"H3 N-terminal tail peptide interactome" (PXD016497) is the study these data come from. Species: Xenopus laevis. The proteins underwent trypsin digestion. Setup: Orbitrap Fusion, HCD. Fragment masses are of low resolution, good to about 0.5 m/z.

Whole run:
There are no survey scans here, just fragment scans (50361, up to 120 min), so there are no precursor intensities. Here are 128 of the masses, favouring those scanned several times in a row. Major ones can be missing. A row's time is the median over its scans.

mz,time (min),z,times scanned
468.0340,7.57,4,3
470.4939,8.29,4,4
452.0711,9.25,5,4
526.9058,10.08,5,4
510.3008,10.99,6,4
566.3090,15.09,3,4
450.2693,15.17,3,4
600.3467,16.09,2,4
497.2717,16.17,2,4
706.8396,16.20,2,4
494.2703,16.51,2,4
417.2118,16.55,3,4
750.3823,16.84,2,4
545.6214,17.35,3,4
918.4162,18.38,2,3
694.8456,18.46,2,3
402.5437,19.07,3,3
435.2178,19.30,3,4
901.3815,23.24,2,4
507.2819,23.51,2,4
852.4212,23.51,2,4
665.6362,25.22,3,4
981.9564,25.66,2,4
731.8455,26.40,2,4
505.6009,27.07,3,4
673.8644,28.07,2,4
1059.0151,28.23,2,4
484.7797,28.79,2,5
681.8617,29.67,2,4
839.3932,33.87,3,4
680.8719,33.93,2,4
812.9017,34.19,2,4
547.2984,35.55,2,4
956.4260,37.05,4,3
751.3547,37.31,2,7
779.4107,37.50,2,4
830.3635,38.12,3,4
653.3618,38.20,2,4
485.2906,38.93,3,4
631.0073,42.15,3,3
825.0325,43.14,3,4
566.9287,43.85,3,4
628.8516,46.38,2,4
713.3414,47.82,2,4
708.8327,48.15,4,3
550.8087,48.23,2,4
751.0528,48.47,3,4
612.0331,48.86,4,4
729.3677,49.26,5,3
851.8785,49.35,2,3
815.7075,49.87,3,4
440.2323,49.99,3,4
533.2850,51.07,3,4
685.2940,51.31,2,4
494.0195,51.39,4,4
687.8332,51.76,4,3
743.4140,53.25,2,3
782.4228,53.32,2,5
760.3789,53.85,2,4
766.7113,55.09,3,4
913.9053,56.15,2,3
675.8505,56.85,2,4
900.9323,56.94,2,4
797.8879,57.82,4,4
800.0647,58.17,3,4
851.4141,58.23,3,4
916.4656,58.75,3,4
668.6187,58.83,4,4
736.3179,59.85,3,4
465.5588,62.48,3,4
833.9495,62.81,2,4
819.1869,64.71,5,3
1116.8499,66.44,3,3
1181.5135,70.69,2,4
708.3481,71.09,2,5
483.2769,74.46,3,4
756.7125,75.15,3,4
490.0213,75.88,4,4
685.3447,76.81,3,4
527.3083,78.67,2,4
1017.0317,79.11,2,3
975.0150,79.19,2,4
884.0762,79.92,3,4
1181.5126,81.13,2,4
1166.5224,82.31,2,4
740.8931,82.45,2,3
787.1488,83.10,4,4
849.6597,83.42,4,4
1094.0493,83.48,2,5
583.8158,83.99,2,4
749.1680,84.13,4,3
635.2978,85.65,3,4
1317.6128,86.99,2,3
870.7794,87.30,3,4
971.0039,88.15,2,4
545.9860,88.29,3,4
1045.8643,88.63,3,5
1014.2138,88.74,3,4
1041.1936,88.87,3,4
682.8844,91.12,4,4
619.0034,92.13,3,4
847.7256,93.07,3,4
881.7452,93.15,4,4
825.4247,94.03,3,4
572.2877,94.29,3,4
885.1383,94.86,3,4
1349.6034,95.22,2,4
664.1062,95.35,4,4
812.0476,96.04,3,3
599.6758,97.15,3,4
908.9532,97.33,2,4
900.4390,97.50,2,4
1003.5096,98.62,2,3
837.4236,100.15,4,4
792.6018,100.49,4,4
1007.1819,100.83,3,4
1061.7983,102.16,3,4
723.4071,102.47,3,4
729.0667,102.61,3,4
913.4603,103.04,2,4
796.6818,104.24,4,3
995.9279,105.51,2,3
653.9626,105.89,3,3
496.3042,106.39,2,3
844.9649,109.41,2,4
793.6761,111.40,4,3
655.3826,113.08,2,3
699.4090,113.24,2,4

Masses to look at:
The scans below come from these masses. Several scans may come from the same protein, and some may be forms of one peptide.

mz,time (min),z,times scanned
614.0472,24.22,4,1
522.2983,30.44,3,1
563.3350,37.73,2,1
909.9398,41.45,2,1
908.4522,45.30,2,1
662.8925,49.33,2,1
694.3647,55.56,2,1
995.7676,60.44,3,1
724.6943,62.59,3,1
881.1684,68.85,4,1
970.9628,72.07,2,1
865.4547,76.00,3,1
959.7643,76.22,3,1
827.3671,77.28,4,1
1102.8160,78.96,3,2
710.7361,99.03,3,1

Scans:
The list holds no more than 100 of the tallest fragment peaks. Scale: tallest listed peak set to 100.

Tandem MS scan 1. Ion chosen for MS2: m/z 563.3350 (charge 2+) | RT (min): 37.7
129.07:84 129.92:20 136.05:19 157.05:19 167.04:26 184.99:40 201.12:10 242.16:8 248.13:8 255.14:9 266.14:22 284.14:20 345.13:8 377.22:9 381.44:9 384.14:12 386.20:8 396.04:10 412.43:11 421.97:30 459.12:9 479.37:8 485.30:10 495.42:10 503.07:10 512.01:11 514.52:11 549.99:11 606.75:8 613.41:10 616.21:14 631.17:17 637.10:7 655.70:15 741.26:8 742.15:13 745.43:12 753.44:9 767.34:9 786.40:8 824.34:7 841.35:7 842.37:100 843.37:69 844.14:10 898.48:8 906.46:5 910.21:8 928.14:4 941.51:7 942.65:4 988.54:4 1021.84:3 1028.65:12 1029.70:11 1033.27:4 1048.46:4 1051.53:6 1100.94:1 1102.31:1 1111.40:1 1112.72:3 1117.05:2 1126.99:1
Peak labels:
| m/z | ion |
|---|---|
| 129.07 | y(1)-H2O |
| 157.05 | a(2) |
| 167.04 | b(2)-H2O |
| 184.99 | b(2) |
| 266.14 | b(3)-H2O or y(2)-H2O |
| 284.14 | y(2) or b(3) |
| 384.14 | a(4) |
| 396.04 | y(3)-NH3 |
| 412.43 | b(4) |
| 421.97 | y(7) 2+ or b(8) 2+ |
| 842.37 | y(7) |
| 843.37 | y(7) isotope |
| 941.51 | y(8) |
| 942.65 | y(8) isotope |
Sequence: IAVKLSTEHK (0.98)

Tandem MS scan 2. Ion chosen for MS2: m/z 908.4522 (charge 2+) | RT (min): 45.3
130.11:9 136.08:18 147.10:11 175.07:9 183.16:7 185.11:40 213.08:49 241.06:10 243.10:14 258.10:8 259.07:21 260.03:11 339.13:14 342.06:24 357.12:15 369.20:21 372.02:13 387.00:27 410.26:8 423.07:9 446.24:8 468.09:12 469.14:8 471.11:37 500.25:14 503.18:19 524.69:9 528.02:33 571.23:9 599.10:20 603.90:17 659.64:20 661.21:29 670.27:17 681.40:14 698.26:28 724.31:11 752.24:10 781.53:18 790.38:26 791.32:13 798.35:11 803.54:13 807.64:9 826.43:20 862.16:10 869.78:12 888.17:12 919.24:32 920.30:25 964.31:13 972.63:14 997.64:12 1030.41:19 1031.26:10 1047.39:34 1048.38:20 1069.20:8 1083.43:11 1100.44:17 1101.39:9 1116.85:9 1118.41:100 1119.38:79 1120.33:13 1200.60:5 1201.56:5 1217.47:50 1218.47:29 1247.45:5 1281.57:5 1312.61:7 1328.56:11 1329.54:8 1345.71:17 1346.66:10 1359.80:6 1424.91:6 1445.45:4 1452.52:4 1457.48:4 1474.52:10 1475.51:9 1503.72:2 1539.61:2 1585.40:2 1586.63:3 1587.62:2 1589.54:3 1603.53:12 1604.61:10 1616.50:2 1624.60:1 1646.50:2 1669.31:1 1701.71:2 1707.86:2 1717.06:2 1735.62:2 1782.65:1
Peak labels:
| m/z | ion |
|---|---|
| 147.10 | y(1) |
| 185.11 | a(2) |
| 213.08 | b(2) |
| 243.10 | y(2)-NH3 |
| 342.06 | b(3) |
| 446.24 | y(4) |
| 471.11 | b(4) |
| 503.18 | y(5) |
| 571.23 | a(5) |
| 599.10 | b(5) |
| 661.21 | y(7) |
| 670.27 | a(6) |
| 698.26 | b(6) |
| 752.24 | b(7)-NH3 |
| 790.38 | y(8) |
| 791.32 | y(8) isotope |
| 919.24 | y(9) |
| 1047.39 | y(10) |
| 1048.38 | y(10) isotope |
| 1100.44 | y(11)-H2O |
| 1118.41 | y(11) |
| 1119.38 | y(11) isotope |
| 1200.60 | y(12)-NH3 |
| 1217.47 | y(12) |
| 1218.47 | y(12) isotope |
| 1328.56 | y(13)-NH3 |
| 1329.54 | y(13)-NH3 isotope |
| 1474.52 | y(14) |
| 1475.51 | y(14) isotope |
| 1539.61 | b(15)-NH3 |
| 1586.63 | y(15)-NH3 |
| 1587.62 | y(15)-NH3 isotope |
| 1603.53 | y(15) |
| 1604.61 | y(15) isotope |
Sequence: VLEEQVAQEEGTGDALK (0.99)

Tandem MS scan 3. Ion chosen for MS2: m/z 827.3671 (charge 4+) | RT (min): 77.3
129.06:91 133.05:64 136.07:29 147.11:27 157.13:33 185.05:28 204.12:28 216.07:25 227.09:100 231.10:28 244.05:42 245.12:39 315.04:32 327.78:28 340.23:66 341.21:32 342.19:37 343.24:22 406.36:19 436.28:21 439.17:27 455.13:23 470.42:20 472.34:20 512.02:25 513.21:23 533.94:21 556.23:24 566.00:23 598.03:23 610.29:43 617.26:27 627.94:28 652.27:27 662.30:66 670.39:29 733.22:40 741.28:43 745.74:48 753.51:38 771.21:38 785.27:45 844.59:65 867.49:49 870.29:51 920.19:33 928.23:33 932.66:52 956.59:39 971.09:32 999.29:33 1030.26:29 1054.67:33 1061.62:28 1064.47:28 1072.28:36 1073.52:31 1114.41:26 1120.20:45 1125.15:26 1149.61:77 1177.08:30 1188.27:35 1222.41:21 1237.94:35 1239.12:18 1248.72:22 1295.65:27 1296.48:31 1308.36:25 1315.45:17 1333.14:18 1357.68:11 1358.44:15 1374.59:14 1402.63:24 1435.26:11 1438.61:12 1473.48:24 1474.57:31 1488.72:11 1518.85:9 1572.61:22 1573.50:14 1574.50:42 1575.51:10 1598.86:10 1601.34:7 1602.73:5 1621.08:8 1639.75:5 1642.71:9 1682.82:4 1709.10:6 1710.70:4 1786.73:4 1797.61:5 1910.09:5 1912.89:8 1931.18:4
Peak labels:
| m/z | ion |
|---|---|
| 133.05 | y(1) |
| 204.12 | y(2) |
| 315.04 | b(6) 2+ or y(3)-H2O |
| 610.29 | b(6)-H2O |
| 662.30 | y(6) |
| 733.22 | y(7) |
| 741.28 | b(7) |
| 867.49 | y(16) 2+ |
| 870.29 | b(8) |
| 956.59 | b(17) 2+ |
| 999.29 | b(9) |
| 1222.41 | b(22) 2+ |
| 1295.65 | y(12) |
| 1358.44 | b(12) |
| 1473.48 | b(13) |
| 1572.61 | b(14) |
| 1573.50 | b(14) isotope |
| 1574.50 | y(28) 2+ |
Sequence: ASKPEDIEEEDDDVPELVGNFDEASKNEAN selected as M+1 (0.98)

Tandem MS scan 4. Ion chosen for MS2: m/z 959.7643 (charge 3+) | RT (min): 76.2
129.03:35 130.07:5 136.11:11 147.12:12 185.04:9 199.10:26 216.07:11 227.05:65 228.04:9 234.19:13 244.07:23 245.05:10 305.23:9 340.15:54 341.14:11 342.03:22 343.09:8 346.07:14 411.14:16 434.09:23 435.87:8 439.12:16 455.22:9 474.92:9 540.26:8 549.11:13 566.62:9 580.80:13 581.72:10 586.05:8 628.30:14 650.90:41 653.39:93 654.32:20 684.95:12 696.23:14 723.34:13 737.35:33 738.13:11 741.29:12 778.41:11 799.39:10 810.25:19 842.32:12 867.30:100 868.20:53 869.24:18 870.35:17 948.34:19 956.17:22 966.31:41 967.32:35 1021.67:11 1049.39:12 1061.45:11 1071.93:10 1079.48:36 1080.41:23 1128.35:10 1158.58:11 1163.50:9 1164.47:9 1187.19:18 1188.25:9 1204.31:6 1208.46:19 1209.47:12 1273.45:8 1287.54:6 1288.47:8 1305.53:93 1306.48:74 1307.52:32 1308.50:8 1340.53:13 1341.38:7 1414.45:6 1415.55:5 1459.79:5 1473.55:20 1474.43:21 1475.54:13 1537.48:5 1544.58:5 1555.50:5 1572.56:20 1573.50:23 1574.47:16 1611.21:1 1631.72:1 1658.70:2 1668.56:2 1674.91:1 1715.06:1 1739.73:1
Peak labels:
| m/z | ion |
|---|---|
| 129.03 | y(1)-H2O |
| 147.12 | y(1) |
| 216.07 | y(2)-H2O |
| 234.19 | y(2) |
| 305.23 | y(3) |
| 434.09 | y(4) or y(8) 2+ |
| 435.87 | b(8) 2+ |
| 540.26 | y(10) 2+ |
| 549.11 | y(5) |
| 628.30 | b(6) |
| 653.39 | y(12) 2+ |
| 696.23 | y(6) |
| 723.34 | b(7)-H2O |
| 737.35 | b(13) 2+ |
| 741.29 | b(7) |
| 810.25 | y(7) |
| 842.32 | a(8) |
| 867.30 | y(8) |
| 868.20 | y(8) isotope |
| 948.34 | y(9)-H2O |
| 966.31 | y(9) |
| 1061.45 | y(10)-H2O |
| 1079.48 | y(10) |
| 1080.41 | y(10) isotope |
| 1128.35 | b(10) |
| 1208.46 | y(11) |
| 1209.47 | y(11) isotope |
| 1288.47 | y(12)-NH3 |
| 1305.53 | y(12) |
| 1306.48 | y(12) isotope |
| 1340.53 | b(12)-H2O |
| 1473.55 | b(13) |
| 1474.43 | b(13) isotope |
| 1544.58 | a(14) |
| 1555.50 | b(14)-NH3 |
| 1572.56 | b(14) |
| 1573.50 | b(14) isotope |
Sequence: ASKPEDIEEEDDDVPELVGNFDEASK (0.99)

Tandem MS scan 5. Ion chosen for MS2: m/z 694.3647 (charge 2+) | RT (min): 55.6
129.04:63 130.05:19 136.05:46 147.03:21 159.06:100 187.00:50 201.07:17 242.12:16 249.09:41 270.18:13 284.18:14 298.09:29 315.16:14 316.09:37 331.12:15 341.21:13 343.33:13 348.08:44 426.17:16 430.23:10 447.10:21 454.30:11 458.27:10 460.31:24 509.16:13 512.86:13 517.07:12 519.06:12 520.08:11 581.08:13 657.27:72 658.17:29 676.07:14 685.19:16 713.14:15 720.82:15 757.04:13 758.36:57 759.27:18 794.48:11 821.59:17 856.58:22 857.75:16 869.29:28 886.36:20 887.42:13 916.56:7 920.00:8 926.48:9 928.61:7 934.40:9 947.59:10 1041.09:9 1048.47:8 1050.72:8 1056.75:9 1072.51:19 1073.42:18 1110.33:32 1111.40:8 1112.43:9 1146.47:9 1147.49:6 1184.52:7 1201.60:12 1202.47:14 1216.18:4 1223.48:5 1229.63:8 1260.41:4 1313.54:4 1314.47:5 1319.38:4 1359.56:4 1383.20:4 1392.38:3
Peak labels:
| m/z | ion |
|---|---|
| 129.04 | y(1)-H2O |
| 147.03 | y(1) |
| 187.00 | b(2) |
| 298.09 | b(3)-H2O |
| 316.09 | b(3) |
| 331.12 | y(3)-NH3 |
| 348.08 | y(3) |
| 430.23 | y(4)-NH3 |
| 447.10 | y(4) |
| 657.27 | y(6) |
| 658.17 | y(6) isotope |
| 685.19 | p-H2O 2+ |
| 713.14 | b(6)-H2O |
| 758.36 | y(7) |
| 759.27 | y(7) isotope |
| 886.36 | y(8) |
| 887.42 | y(8) isotope |
| 1072.51 | y(9) |
| 1184.52 | y(10)-NH3 |
| 1201.60 | y(10) |
| 1223.48 | b(11)-H2O |
Sequence: SVEWQTPLVSNK (0.99)

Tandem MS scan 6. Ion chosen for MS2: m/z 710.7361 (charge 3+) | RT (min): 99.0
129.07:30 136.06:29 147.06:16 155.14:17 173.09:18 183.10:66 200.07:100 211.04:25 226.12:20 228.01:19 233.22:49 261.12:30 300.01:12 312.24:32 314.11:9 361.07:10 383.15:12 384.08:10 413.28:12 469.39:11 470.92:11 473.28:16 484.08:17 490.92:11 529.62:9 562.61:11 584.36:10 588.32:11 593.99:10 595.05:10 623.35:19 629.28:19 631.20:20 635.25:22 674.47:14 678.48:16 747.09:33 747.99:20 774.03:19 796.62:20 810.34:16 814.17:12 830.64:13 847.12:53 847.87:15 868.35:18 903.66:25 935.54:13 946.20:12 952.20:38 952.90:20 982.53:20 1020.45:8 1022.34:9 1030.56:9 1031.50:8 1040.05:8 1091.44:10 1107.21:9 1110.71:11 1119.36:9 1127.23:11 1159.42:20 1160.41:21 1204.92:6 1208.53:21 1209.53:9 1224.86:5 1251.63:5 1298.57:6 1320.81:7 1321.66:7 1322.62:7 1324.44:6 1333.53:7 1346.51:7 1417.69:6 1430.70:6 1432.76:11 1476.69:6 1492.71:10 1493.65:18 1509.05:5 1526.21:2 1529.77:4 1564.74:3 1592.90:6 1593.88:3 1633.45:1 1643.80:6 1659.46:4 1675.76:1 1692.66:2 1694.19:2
Peak labels:
| m/z | ion |
|---|---|
| 129.07 | y(1)-H2O |
| 147.06 | y(1) |
| 200.07 | a(2) |
| 211.04 | b(2)-NH3 |
| 228.01 | b(2) |
| 261.12 | y(2) |
| 473.28 | y(4) |
| 635.25 | y(17) 3+ |
| 747.09 | y(13) 2+ |
| 796.62 | y(14) 2+ |
| 847.12 | y(15) 2+ |
| 868.35 | y(7) |
| 903.66 | y(16) 2+ |
| 935.54 | b(17) 2+ |
| 952.20 | y(17) 2+ |
| 1208.53 | y(10) |
| 1209.53 | y(10) isotope |
| 1321.66 | y(11) |
| 1322.62 | y(11) isotope |
| 1417.69 | y(12)-H2O |
| 1492.71 | y(13) |
| 1692.66 | y(15) |
Sequence: NLPLTVGNLNLLEHEVLNK (0.99)

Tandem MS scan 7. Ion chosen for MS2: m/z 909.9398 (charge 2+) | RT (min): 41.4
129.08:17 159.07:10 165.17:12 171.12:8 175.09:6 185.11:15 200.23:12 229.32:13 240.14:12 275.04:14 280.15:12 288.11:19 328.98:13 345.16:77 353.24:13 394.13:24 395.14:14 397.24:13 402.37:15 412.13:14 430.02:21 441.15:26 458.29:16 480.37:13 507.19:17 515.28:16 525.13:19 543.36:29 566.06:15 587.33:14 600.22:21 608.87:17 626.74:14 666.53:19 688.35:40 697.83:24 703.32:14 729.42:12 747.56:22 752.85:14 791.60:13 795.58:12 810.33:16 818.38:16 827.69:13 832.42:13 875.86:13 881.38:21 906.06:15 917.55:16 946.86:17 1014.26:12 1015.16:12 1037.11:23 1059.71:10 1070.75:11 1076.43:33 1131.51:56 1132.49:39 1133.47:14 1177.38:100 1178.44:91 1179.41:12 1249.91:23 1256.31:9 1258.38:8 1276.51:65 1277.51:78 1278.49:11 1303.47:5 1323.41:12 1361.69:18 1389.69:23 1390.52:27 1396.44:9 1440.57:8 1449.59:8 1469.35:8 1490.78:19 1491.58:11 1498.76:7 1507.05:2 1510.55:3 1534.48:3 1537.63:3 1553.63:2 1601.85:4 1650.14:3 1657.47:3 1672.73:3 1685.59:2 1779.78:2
Peak labels:
| m/z | ion |
|---|---|
| 175.09 | y(1) |
| 328.98 | b(3) |
| 412.13 | b(4)-H2O |
| 430.02 | b(4) |
| 515.28 | a(5) |
| 525.13 | b(5)-H2O |
| 543.36 | b(5) |
| 703.32 | y(6) |
| 818.38 | y(7) |
| 1076.43 | y(9) |
| 1177.38 | y(10) |
| 1178.44 | y(10) isotope |
| 1258.38 | y(11)-H2O |
| 1276.51 | y(11) |
| 1389.69 | y(12) |
| 1490.78 | y(13) |
| 1601.85 | y(14)-NH3 |
| 1672.73 | y(15)-NH3 |
Sequence: EAQTLVTEEDEAQVTR (0.99)

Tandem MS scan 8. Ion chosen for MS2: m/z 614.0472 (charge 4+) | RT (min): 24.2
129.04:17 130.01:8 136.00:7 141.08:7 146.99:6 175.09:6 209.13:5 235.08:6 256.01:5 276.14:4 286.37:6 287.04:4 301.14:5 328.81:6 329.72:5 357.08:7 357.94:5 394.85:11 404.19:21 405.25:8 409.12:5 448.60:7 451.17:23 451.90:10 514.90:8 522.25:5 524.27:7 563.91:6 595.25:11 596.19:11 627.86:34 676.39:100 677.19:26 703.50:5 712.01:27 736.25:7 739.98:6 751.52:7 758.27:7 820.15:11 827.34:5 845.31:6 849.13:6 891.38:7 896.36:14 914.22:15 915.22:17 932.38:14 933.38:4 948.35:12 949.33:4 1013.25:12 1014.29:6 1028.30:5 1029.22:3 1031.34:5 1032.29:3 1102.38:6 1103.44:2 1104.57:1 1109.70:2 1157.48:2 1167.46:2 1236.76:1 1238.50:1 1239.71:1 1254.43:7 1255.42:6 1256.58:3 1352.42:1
Peak labels:
| m/z | ion |
|---|---|
| 129.04 | y(1)-H2O |
| 136.00 | Imm-Y |
| 146.99 | y(1) |
| 175.09 | a(2) |
| 256.01 | b(3)-H2O |
| 404.19 | y(3) |
| 405.25 | y(3) isotope |
| 451.17 | y(12) 3+ |
| 524.27 | b(5) |
| 595.25 | b(6) |
| 627.86 | y(11) 2+ |
| 676.39 | y(12) 2+ |
| 712.01 | y(13) 2+ |
| 758.27 | b(7) |
| 827.34 | b(8)-H2O |
| 845.31 | b(8) |
| 891.38 | y(8) |
| 932.38 | b(9) |
| 933.38 | b(9) isotope |
| 1028.30 | y(9) |
| 1029.22 | y(9) isotope |
| 1031.34 | b(10) |
| 1032.29 | b(10) isotope |
| 1102.38 | b(11) |
| 1103.44 | b(11) isotope |
| 1157.48 | y(10) |
| 1254.43 | y(11) |
| 1255.42 | y(11) isotope |
Sequence: DSALHAYSSVAPPEHATAEDTRK (0.99)

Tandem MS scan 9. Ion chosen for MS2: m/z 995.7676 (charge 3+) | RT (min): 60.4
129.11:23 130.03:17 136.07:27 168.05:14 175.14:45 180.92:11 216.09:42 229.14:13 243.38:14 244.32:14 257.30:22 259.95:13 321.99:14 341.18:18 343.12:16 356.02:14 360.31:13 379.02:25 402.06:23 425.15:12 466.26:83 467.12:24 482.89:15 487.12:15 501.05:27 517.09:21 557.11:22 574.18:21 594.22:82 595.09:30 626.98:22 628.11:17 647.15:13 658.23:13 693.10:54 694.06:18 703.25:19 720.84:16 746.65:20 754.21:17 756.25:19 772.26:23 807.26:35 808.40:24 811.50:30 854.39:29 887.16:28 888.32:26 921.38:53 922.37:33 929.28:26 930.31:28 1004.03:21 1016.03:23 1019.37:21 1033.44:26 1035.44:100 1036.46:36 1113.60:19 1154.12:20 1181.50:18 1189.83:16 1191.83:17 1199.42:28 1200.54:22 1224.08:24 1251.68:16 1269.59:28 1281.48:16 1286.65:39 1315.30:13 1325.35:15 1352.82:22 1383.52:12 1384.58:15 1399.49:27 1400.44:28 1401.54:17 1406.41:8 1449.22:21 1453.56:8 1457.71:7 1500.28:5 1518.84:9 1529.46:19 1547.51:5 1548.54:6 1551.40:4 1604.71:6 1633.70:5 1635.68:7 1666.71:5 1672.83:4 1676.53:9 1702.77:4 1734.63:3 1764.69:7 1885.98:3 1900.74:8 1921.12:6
Peak labels:
| m/z | ion |
|---|---|
| 136.07 | Imm-Y |
| 175.14 | y(1) |
| 216.09 | b(2) |
| 321.99 | y(2) |
| 379.02 | y(3) |
| 466.26 | y(4) |
| 467.12 | y(4) isotope |
| 517.09 | b(5)-NH3 |
| 574.18 | b(6)-NH3 |
| 594.22 | y(5) |
| 595.09 | y(5) isotope |
| 693.10 | y(6) |
| 694.06 | y(6) isotope |
| 772.26 | b(8)-H2O |
| 807.26 | y(7) |
| 921.38 | y(8) |
| 922.37 | y(8) isotope |
| 1035.44 | y(9) |
| 1036.46 | y(9) isotope |
| 1181.50 | b(11) or y(10)-NH3 |
| 1251.68 | b(23)-H2O 2+ |
| 1399.49 | y(12) |
| 1400.44 | y(12) isotope |
| 1406.41 | b(26) 2+ |
| 1633.70 | y(14) |
| 1900.74 | y(17)-H2O |
Sequence: SQNGFGAQNYNGNSFNSYNNNVQSGFR (0.99)

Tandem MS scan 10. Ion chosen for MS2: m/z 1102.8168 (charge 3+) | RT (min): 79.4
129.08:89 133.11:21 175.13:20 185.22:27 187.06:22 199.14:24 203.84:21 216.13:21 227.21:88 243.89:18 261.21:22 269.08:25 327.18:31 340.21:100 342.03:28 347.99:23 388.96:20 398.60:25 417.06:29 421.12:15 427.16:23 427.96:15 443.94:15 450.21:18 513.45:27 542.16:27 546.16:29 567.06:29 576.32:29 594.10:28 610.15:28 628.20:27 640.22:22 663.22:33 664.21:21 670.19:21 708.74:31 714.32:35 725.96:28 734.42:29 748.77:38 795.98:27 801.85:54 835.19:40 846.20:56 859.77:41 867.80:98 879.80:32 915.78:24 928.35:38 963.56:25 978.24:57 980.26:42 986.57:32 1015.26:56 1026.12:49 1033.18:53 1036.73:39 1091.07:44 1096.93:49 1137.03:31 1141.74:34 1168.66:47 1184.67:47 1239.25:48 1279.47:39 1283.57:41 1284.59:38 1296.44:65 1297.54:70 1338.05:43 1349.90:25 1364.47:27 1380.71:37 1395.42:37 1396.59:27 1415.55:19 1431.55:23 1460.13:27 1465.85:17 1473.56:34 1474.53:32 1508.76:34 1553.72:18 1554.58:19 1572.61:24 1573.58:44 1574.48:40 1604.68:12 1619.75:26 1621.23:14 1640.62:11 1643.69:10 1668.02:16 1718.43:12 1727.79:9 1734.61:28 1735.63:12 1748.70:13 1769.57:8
Against scan 4, the neutral mass is about 429.16 Da heavier. The peaks in common include that scan's b(6), b(13) and b(14). Shifted by that mass: that scan's y(1) to 576.32 (y(5) here), y(2) to 663.22 (y(6) here), y(3) to 734.42 (y(7) here), y(5) to 978.24 (y(9) here), y(7) to 1239.25 (y(11) here).
Peak labels:
| m/z | ion |
|---|---|
| 133.11 | y(1) |
| 203.84 | y(2) |
| 269.08 | b(3)-H2O |
| 576.32 | y(5) |
| 610.15 | b(6)-H2O |
| 628.20 | b(6) |
| 663.22 | y(6) |
| 734.42 | y(7) |
| 835.19 | b(15) 2+ |
| 867.80 | y(16) 2+ |
| 978.24 | y(9) |
| 1096.93 | p-H2O 3+ |
| 1239.25 | y(11) |
| 1283.57 | y(23) 2+ |
| 1296.44 | y(12) |
| 1395.42 | y(13) |
| 1396.59 | y(13) isotope |
| 1473.56 | b(13) |
| 1474.53 | b(13) isotope |
| 1508.76 | y(14) |
| 1572.61 | b(14) |
| 1734.61 | y(16) |
| 1735.63 | y(16) isotope |
Sequence: ASKPEDIEEEDDDVPELVGNFDEASKN[+0.9840]EAN (0.85); alternatively ASKPEDIEEEDDDVPELVGNFDEASKNEAN[+0.9840] (0.15)
Too few site-determining ions to place the modification firmly.

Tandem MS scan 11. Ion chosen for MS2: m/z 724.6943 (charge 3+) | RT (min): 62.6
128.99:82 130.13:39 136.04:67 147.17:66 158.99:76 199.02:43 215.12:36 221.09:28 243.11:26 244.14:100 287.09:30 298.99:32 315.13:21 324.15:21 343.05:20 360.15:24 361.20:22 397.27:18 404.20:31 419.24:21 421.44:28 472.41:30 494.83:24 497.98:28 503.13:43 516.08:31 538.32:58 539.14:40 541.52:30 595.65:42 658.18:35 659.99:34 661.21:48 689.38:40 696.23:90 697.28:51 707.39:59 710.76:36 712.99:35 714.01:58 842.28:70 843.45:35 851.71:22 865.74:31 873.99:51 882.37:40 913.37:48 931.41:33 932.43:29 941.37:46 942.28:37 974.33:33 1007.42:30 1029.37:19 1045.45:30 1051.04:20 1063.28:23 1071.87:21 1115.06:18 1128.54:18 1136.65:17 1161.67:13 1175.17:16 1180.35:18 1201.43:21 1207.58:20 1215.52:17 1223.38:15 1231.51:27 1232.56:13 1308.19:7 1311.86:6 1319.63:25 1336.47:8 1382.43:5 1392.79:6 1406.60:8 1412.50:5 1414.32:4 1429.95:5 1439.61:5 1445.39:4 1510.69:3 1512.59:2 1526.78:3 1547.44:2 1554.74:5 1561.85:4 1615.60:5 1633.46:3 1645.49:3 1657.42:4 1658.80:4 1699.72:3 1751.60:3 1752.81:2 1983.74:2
Peak labels:
| m/z | ion |
|---|---|
| 128.99 | y(1)-H2O |
| 147.17 | y(1) |
| 158.99 | Imm-W |
| 244.14 | a(2) |
| 404.20 | y(4) |
| 421.44 | b(7) 2+ |
| 497.98 | b(4)-H2O |
| 503.13 | y(5) |
| 516.08 | b(4) |
| 689.38 | y(7) |
| 696.23 | b(6)-H2O |
| 697.28 | b(6)-H2O isotope |
| 714.01 | b(6) |
| 842.28 | b(7) |
| 843.45 | b(7) isotope |
| 913.37 | b(17) 2+ |
| 931.41 | y(10) |
| 941.37 | b(8) |
| 1029.37 | y(19) 2+ |
| 1045.45 | y(11) |
| 1223.38 | b(10)-H2O |
| 1231.51 | y(12) |
| 1232.56 | y(12) isotope |
| 1412.50 | b(12) |
| 1751.60 | b(16)-NH3 |
Sequence: DREDVVQVWNGNASVVGEAK (0.99)

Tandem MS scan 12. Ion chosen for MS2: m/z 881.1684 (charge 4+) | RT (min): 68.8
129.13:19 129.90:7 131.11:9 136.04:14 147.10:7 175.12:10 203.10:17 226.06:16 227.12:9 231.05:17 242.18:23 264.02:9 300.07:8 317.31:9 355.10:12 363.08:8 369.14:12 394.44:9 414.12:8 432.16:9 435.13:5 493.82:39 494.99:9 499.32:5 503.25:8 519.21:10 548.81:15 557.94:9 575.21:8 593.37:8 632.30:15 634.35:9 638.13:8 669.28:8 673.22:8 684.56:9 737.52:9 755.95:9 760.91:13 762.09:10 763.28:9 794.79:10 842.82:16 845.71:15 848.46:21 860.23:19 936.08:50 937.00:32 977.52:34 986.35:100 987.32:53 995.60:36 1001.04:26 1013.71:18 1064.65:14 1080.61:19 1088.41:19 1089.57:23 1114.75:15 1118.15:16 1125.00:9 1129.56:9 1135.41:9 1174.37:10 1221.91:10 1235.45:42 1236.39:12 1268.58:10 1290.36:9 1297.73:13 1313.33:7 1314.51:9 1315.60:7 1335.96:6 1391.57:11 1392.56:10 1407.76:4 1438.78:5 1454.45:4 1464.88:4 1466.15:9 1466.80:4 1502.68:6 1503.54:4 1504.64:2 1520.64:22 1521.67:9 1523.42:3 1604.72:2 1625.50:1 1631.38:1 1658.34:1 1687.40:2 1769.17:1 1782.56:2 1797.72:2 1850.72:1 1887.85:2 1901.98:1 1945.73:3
Peak labels:
| m/z | ion |
|---|---|
| 136.04 | Imm-Y |
| 175.12 | y(1) |
| 203.10 | a(2) |
| 231.05 | b(2) |
| 414.12 | y(3)-H2O |
| 432.16 | y(3) |
| 493.82 | y(9) 2+ |
| 519.21 | y(4) |
| 557.94 | y(10) 2+ |
| 575.21 | b(5)-H2O |
| 593.37 | b(5) |
| 632.30 | y(5) |
| 673.22 | b(6)-NH3 |
| 977.52 | y(25) 3+ |
| 986.35 | y(9) |
| 987.32 | y(9) isotope |
| 1001.04 | y(26) 3+ |
| 1064.65 | y(18)-H2O 2+ |
| 1114.75 | y(10) |
| 1268.58 | b(21) 2+ |
| 1297.73 | y(12)-NH3 |
| 1314.51 | y(12) |
| 1315.60 | y(12) isotope |
| 1407.76 | y(24)-H2O 2+ |
| 1502.68 | b(26) 2+ |
Sequence: TEQYAPYQNSHGWKPEQYSLQPGAEISAWR (0.90)

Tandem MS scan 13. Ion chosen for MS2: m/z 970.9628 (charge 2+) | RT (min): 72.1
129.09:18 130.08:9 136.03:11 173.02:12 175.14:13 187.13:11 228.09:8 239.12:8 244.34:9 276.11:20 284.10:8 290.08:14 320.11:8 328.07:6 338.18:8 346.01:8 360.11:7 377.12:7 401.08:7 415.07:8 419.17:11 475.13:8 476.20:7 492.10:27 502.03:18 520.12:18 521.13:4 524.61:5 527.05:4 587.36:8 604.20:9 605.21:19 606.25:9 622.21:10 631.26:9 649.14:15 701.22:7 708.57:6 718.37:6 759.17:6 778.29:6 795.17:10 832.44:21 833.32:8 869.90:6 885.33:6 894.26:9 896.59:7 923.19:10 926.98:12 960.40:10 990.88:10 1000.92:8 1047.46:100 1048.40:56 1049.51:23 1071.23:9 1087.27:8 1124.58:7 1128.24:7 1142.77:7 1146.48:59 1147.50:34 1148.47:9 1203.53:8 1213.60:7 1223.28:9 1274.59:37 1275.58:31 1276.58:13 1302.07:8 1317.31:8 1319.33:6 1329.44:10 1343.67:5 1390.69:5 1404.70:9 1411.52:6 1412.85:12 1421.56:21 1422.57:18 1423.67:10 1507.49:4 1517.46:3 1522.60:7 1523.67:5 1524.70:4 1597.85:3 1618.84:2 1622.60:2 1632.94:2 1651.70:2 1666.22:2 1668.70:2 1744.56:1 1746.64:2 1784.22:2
Peak labels:
| m/z | ion |
|---|---|
| 175.14 | y(1) or b(2) |
| 276.11 | y(2) |
| 290.08 | b(3) |
| 401.08 | b(4)-H2O |
| 419.17 | b(4) |
| 475.13 | y(4)-NH3 |
| 492.10 | y(4) or a(5) |
| 502.03 | b(5)-H2O |
| 520.12 | b(5) |
| 521.13 | b(5) isotope |
| 587.36 | y(5)-H2O |
| 605.21 | y(5) |
| 606.25 | y(5) isotope |
| 649.14 | b(6)-H2O |
| 701.22 | y(6)-NH3 |
| 718.37 | y(6) |
| 778.29 | b(7)-NH3 |
| 795.17 | b(7) |
| 832.44 | y(7) |
| 833.32 | y(7) isotope |
| 894.26 | b(8) |
| 960.40 | y(8) |
| 1047.46 | y(9) |
| 1048.40 | y(9) isotope |
| 1146.48 | y(10) |
| 1147.50 | y(10) isotope |
| 1223.28 | b(11) |
| 1274.59 | y(11) |
| 1275.58 | y(11) isotope |
| 1404.70 | y(12)-NH3 |
| 1421.56 | y(12) |
| 1422.57 | y(12) isotope |
| 1522.60 | y(13) |
| 1523.67 | y(13) isotope |
| 1651.70 | y(14) |
Sequence: SSDETFQVSQNLLSETR (0.99)

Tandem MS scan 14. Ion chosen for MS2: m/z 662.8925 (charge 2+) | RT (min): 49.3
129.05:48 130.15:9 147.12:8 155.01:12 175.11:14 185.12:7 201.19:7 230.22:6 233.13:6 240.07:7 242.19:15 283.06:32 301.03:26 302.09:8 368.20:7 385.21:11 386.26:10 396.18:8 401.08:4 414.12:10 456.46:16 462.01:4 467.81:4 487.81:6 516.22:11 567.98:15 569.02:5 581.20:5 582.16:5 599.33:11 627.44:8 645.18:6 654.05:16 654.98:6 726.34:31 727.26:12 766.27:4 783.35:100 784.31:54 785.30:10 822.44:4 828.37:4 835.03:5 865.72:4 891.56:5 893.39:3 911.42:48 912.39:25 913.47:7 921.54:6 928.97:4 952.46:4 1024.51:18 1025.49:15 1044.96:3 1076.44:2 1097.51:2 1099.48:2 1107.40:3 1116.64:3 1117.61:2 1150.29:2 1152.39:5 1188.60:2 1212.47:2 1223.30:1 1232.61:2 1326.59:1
Peak labels:
| m/z | ion |
|---|---|
| 155.01 | b(2)-H2O |
| 175.11 | y(1) |
| 283.06 | b(3)-H2O |
| 301.03 | b(3) |
| 368.20 | y(3)-NH3 |
| 385.21 | y(3) |
| 396.18 | b(4)-H2O |
| 414.12 | b(4) |
| 456.46 | y(8) 2+ |
| 516.22 | y(4) |
| 581.20 | b(6)-H2O |
| 599.33 | b(6) |
| 627.44 | y(11) 2+ |
| 654.05 | p-H2O 2+ |
| 726.34 | y(6) |
| 727.26 | y(6) isotope |
| 766.27 | y(7)-NH3 |
| 783.35 | y(7) |
| 784.31 | y(7) isotope |
| 911.42 | y(8) |
| 912.39 | y(8) isotope |
| 1024.51 | y(9) |
Sequence: ATQLKGPIMPIR (0.99)

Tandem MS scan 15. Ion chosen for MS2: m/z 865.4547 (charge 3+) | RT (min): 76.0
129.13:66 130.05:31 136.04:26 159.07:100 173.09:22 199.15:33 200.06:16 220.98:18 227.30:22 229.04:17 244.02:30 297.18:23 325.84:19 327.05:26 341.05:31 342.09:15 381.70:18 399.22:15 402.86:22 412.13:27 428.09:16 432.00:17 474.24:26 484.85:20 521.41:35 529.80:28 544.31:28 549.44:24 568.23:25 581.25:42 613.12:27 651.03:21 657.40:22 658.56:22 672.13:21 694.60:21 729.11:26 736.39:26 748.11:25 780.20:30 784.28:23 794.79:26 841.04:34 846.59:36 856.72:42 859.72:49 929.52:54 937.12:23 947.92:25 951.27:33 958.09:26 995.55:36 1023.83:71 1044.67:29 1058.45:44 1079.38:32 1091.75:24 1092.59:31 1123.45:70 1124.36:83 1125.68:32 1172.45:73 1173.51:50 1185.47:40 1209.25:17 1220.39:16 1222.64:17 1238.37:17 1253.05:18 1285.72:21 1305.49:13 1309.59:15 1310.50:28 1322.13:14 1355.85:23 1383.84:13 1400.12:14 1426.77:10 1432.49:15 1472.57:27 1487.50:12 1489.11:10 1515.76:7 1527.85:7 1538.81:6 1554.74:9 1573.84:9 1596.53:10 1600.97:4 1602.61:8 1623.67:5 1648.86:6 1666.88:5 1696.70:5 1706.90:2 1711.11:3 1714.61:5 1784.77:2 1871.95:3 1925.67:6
Peak labels:
| m/z | ion |
|---|---|
| 129.13 | y(1)-H2O |
| 159.07 | Imm-W |
| 199.15 | a(2) |
| 341.05 | b(3) |
| 412.13 | b(4) |
| 544.31 | y(4) |
| 657.40 | y(5) |
| 736.39 | y(12) 2+ |
| 856.72 | y(14) 2+ |
| 859.72 | p-H2O 3+ |
| 929.52 | y(8) |
| 958.09 | y(16) 2+ |
| 995.55 | b(9) |
| 1023.83 | y(17) 2+ |
| 1123.45 | b(10) |
| 1172.45 | y(10) |
| 1173.51 | y(10) isotope |
| 1285.72 | y(11) |
| 1309.59 | b(11) |
| 1648.86 | b(14)-NH3 |
Sequence: ILNAHMDSLQWIDQNSALLQRK (0.99)

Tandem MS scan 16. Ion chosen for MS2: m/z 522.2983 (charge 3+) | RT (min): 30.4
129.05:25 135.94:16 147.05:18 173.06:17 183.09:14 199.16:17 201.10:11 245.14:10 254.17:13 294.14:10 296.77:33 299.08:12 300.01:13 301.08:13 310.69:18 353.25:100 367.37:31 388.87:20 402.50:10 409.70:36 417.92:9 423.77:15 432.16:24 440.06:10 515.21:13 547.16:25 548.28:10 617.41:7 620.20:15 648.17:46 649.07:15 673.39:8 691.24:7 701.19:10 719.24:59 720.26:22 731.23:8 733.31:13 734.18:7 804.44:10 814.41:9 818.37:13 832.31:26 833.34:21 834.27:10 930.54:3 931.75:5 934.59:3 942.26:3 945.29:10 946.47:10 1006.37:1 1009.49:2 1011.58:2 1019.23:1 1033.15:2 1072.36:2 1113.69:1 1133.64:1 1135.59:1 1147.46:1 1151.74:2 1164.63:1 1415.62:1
Peak labels:
| m/z | ion |
|---|---|
| 254.17 | b(5) 2+ |
| 310.69 | b(6) 2+ |
| 367.37 | b(7) 2+ |
| 423.77 | b(8) 2+ |
| 432.16 | y(4) |
| 547.16 | y(5) |
| 548.28 | y(5) isotope |
| 620.20 | b(6) |
| 648.17 | y(6) |
| 649.07 | y(6) isotope |
| 701.19 | y(7)-H2O |
| 719.24 | y(7) |
| 720.26 | y(7) isotope |
| 733.31 | b(7) |
| 734.18 | b(7) isotope |
| 832.31 | y(8) |
| 945.29 | y(9) |
Sequence: HGKSPILIATDVASR (0.99)

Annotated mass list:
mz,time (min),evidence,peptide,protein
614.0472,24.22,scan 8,DSALHAYSSVAPPEHATAEDTRK,a variant or close relative of cep85.S
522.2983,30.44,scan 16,HGKSPILIATDVASR,Probable ATP-dependent RNA helicase DDX5 (A0A974BU70)
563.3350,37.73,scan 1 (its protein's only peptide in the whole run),IAVKLSTEHK,RRM domain-containing protein (A0A974HEF4) (rests on one peptide)
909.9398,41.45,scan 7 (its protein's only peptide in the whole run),EAQTLVTEEDEAQVTR,dnajc17.S (rests on one peptide)
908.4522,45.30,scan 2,VLEEQVAQEEGTGDALK,cep85.S
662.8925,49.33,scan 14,ATQLKGPIMPIR,rpl13.S
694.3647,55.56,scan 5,SVEWQTPLVSNK,a variant or close relative of cep85.S
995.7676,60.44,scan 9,SQNGFGAQNYNGNSFNSYNNNVQSGFR,Probable ATP-dependent RNA helicase DDX5 (A0A974BU70)
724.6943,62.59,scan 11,DREDVVQVWNGNASVVGEAK,eif4e3-b
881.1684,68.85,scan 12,TEQYAPYQNSHGWKPEQYSLQPGAEISAWR,a variant or close relative of cep85.S
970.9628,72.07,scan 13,SSDETFQVSQNLLSETR,Kinesin light chain (Q7ZYM0)
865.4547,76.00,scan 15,ILNAHMDSLQWIDQNSALLQRK,nup62.L
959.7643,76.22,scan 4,ASKPEDIEEEDDDVPELVGNFDEASK,btf3l4
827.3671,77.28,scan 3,ASKPEDIEEEDDDVPELVGNFDEASKNEAN selected as M+1,btf3l4
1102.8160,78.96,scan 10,ASKPEDIEEEDDDVPELVGNFDEASKN[+0.9840]EAN (site uncertain),btf3l4
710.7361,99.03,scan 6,NLPLTVGNLNLLEHEVLNK,DNA polymerase alpha subunit B (A0A974D4I5)

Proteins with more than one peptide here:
- Scans 2, 5, 8 and 12: 4 peptides of Centrosomal protein 85kDa S homeolog (cep85.S, A0A8J0Q356) or of its close relatives.
- Scans 3, 4 and 10: 2 peptides of Transcription factor BTF3 homolog 4 (btf3l4, Q4KLF5). These scans cover residues 129-158 of its 158 residues.
- Scans 9 and 16: 2 peptides of Probable ATP-dependent RNA helicase DDX5 (XELAEV_18046869mg, A0A974BU70). These scans cover residues 433-447 and 573-599 of its 655 residues.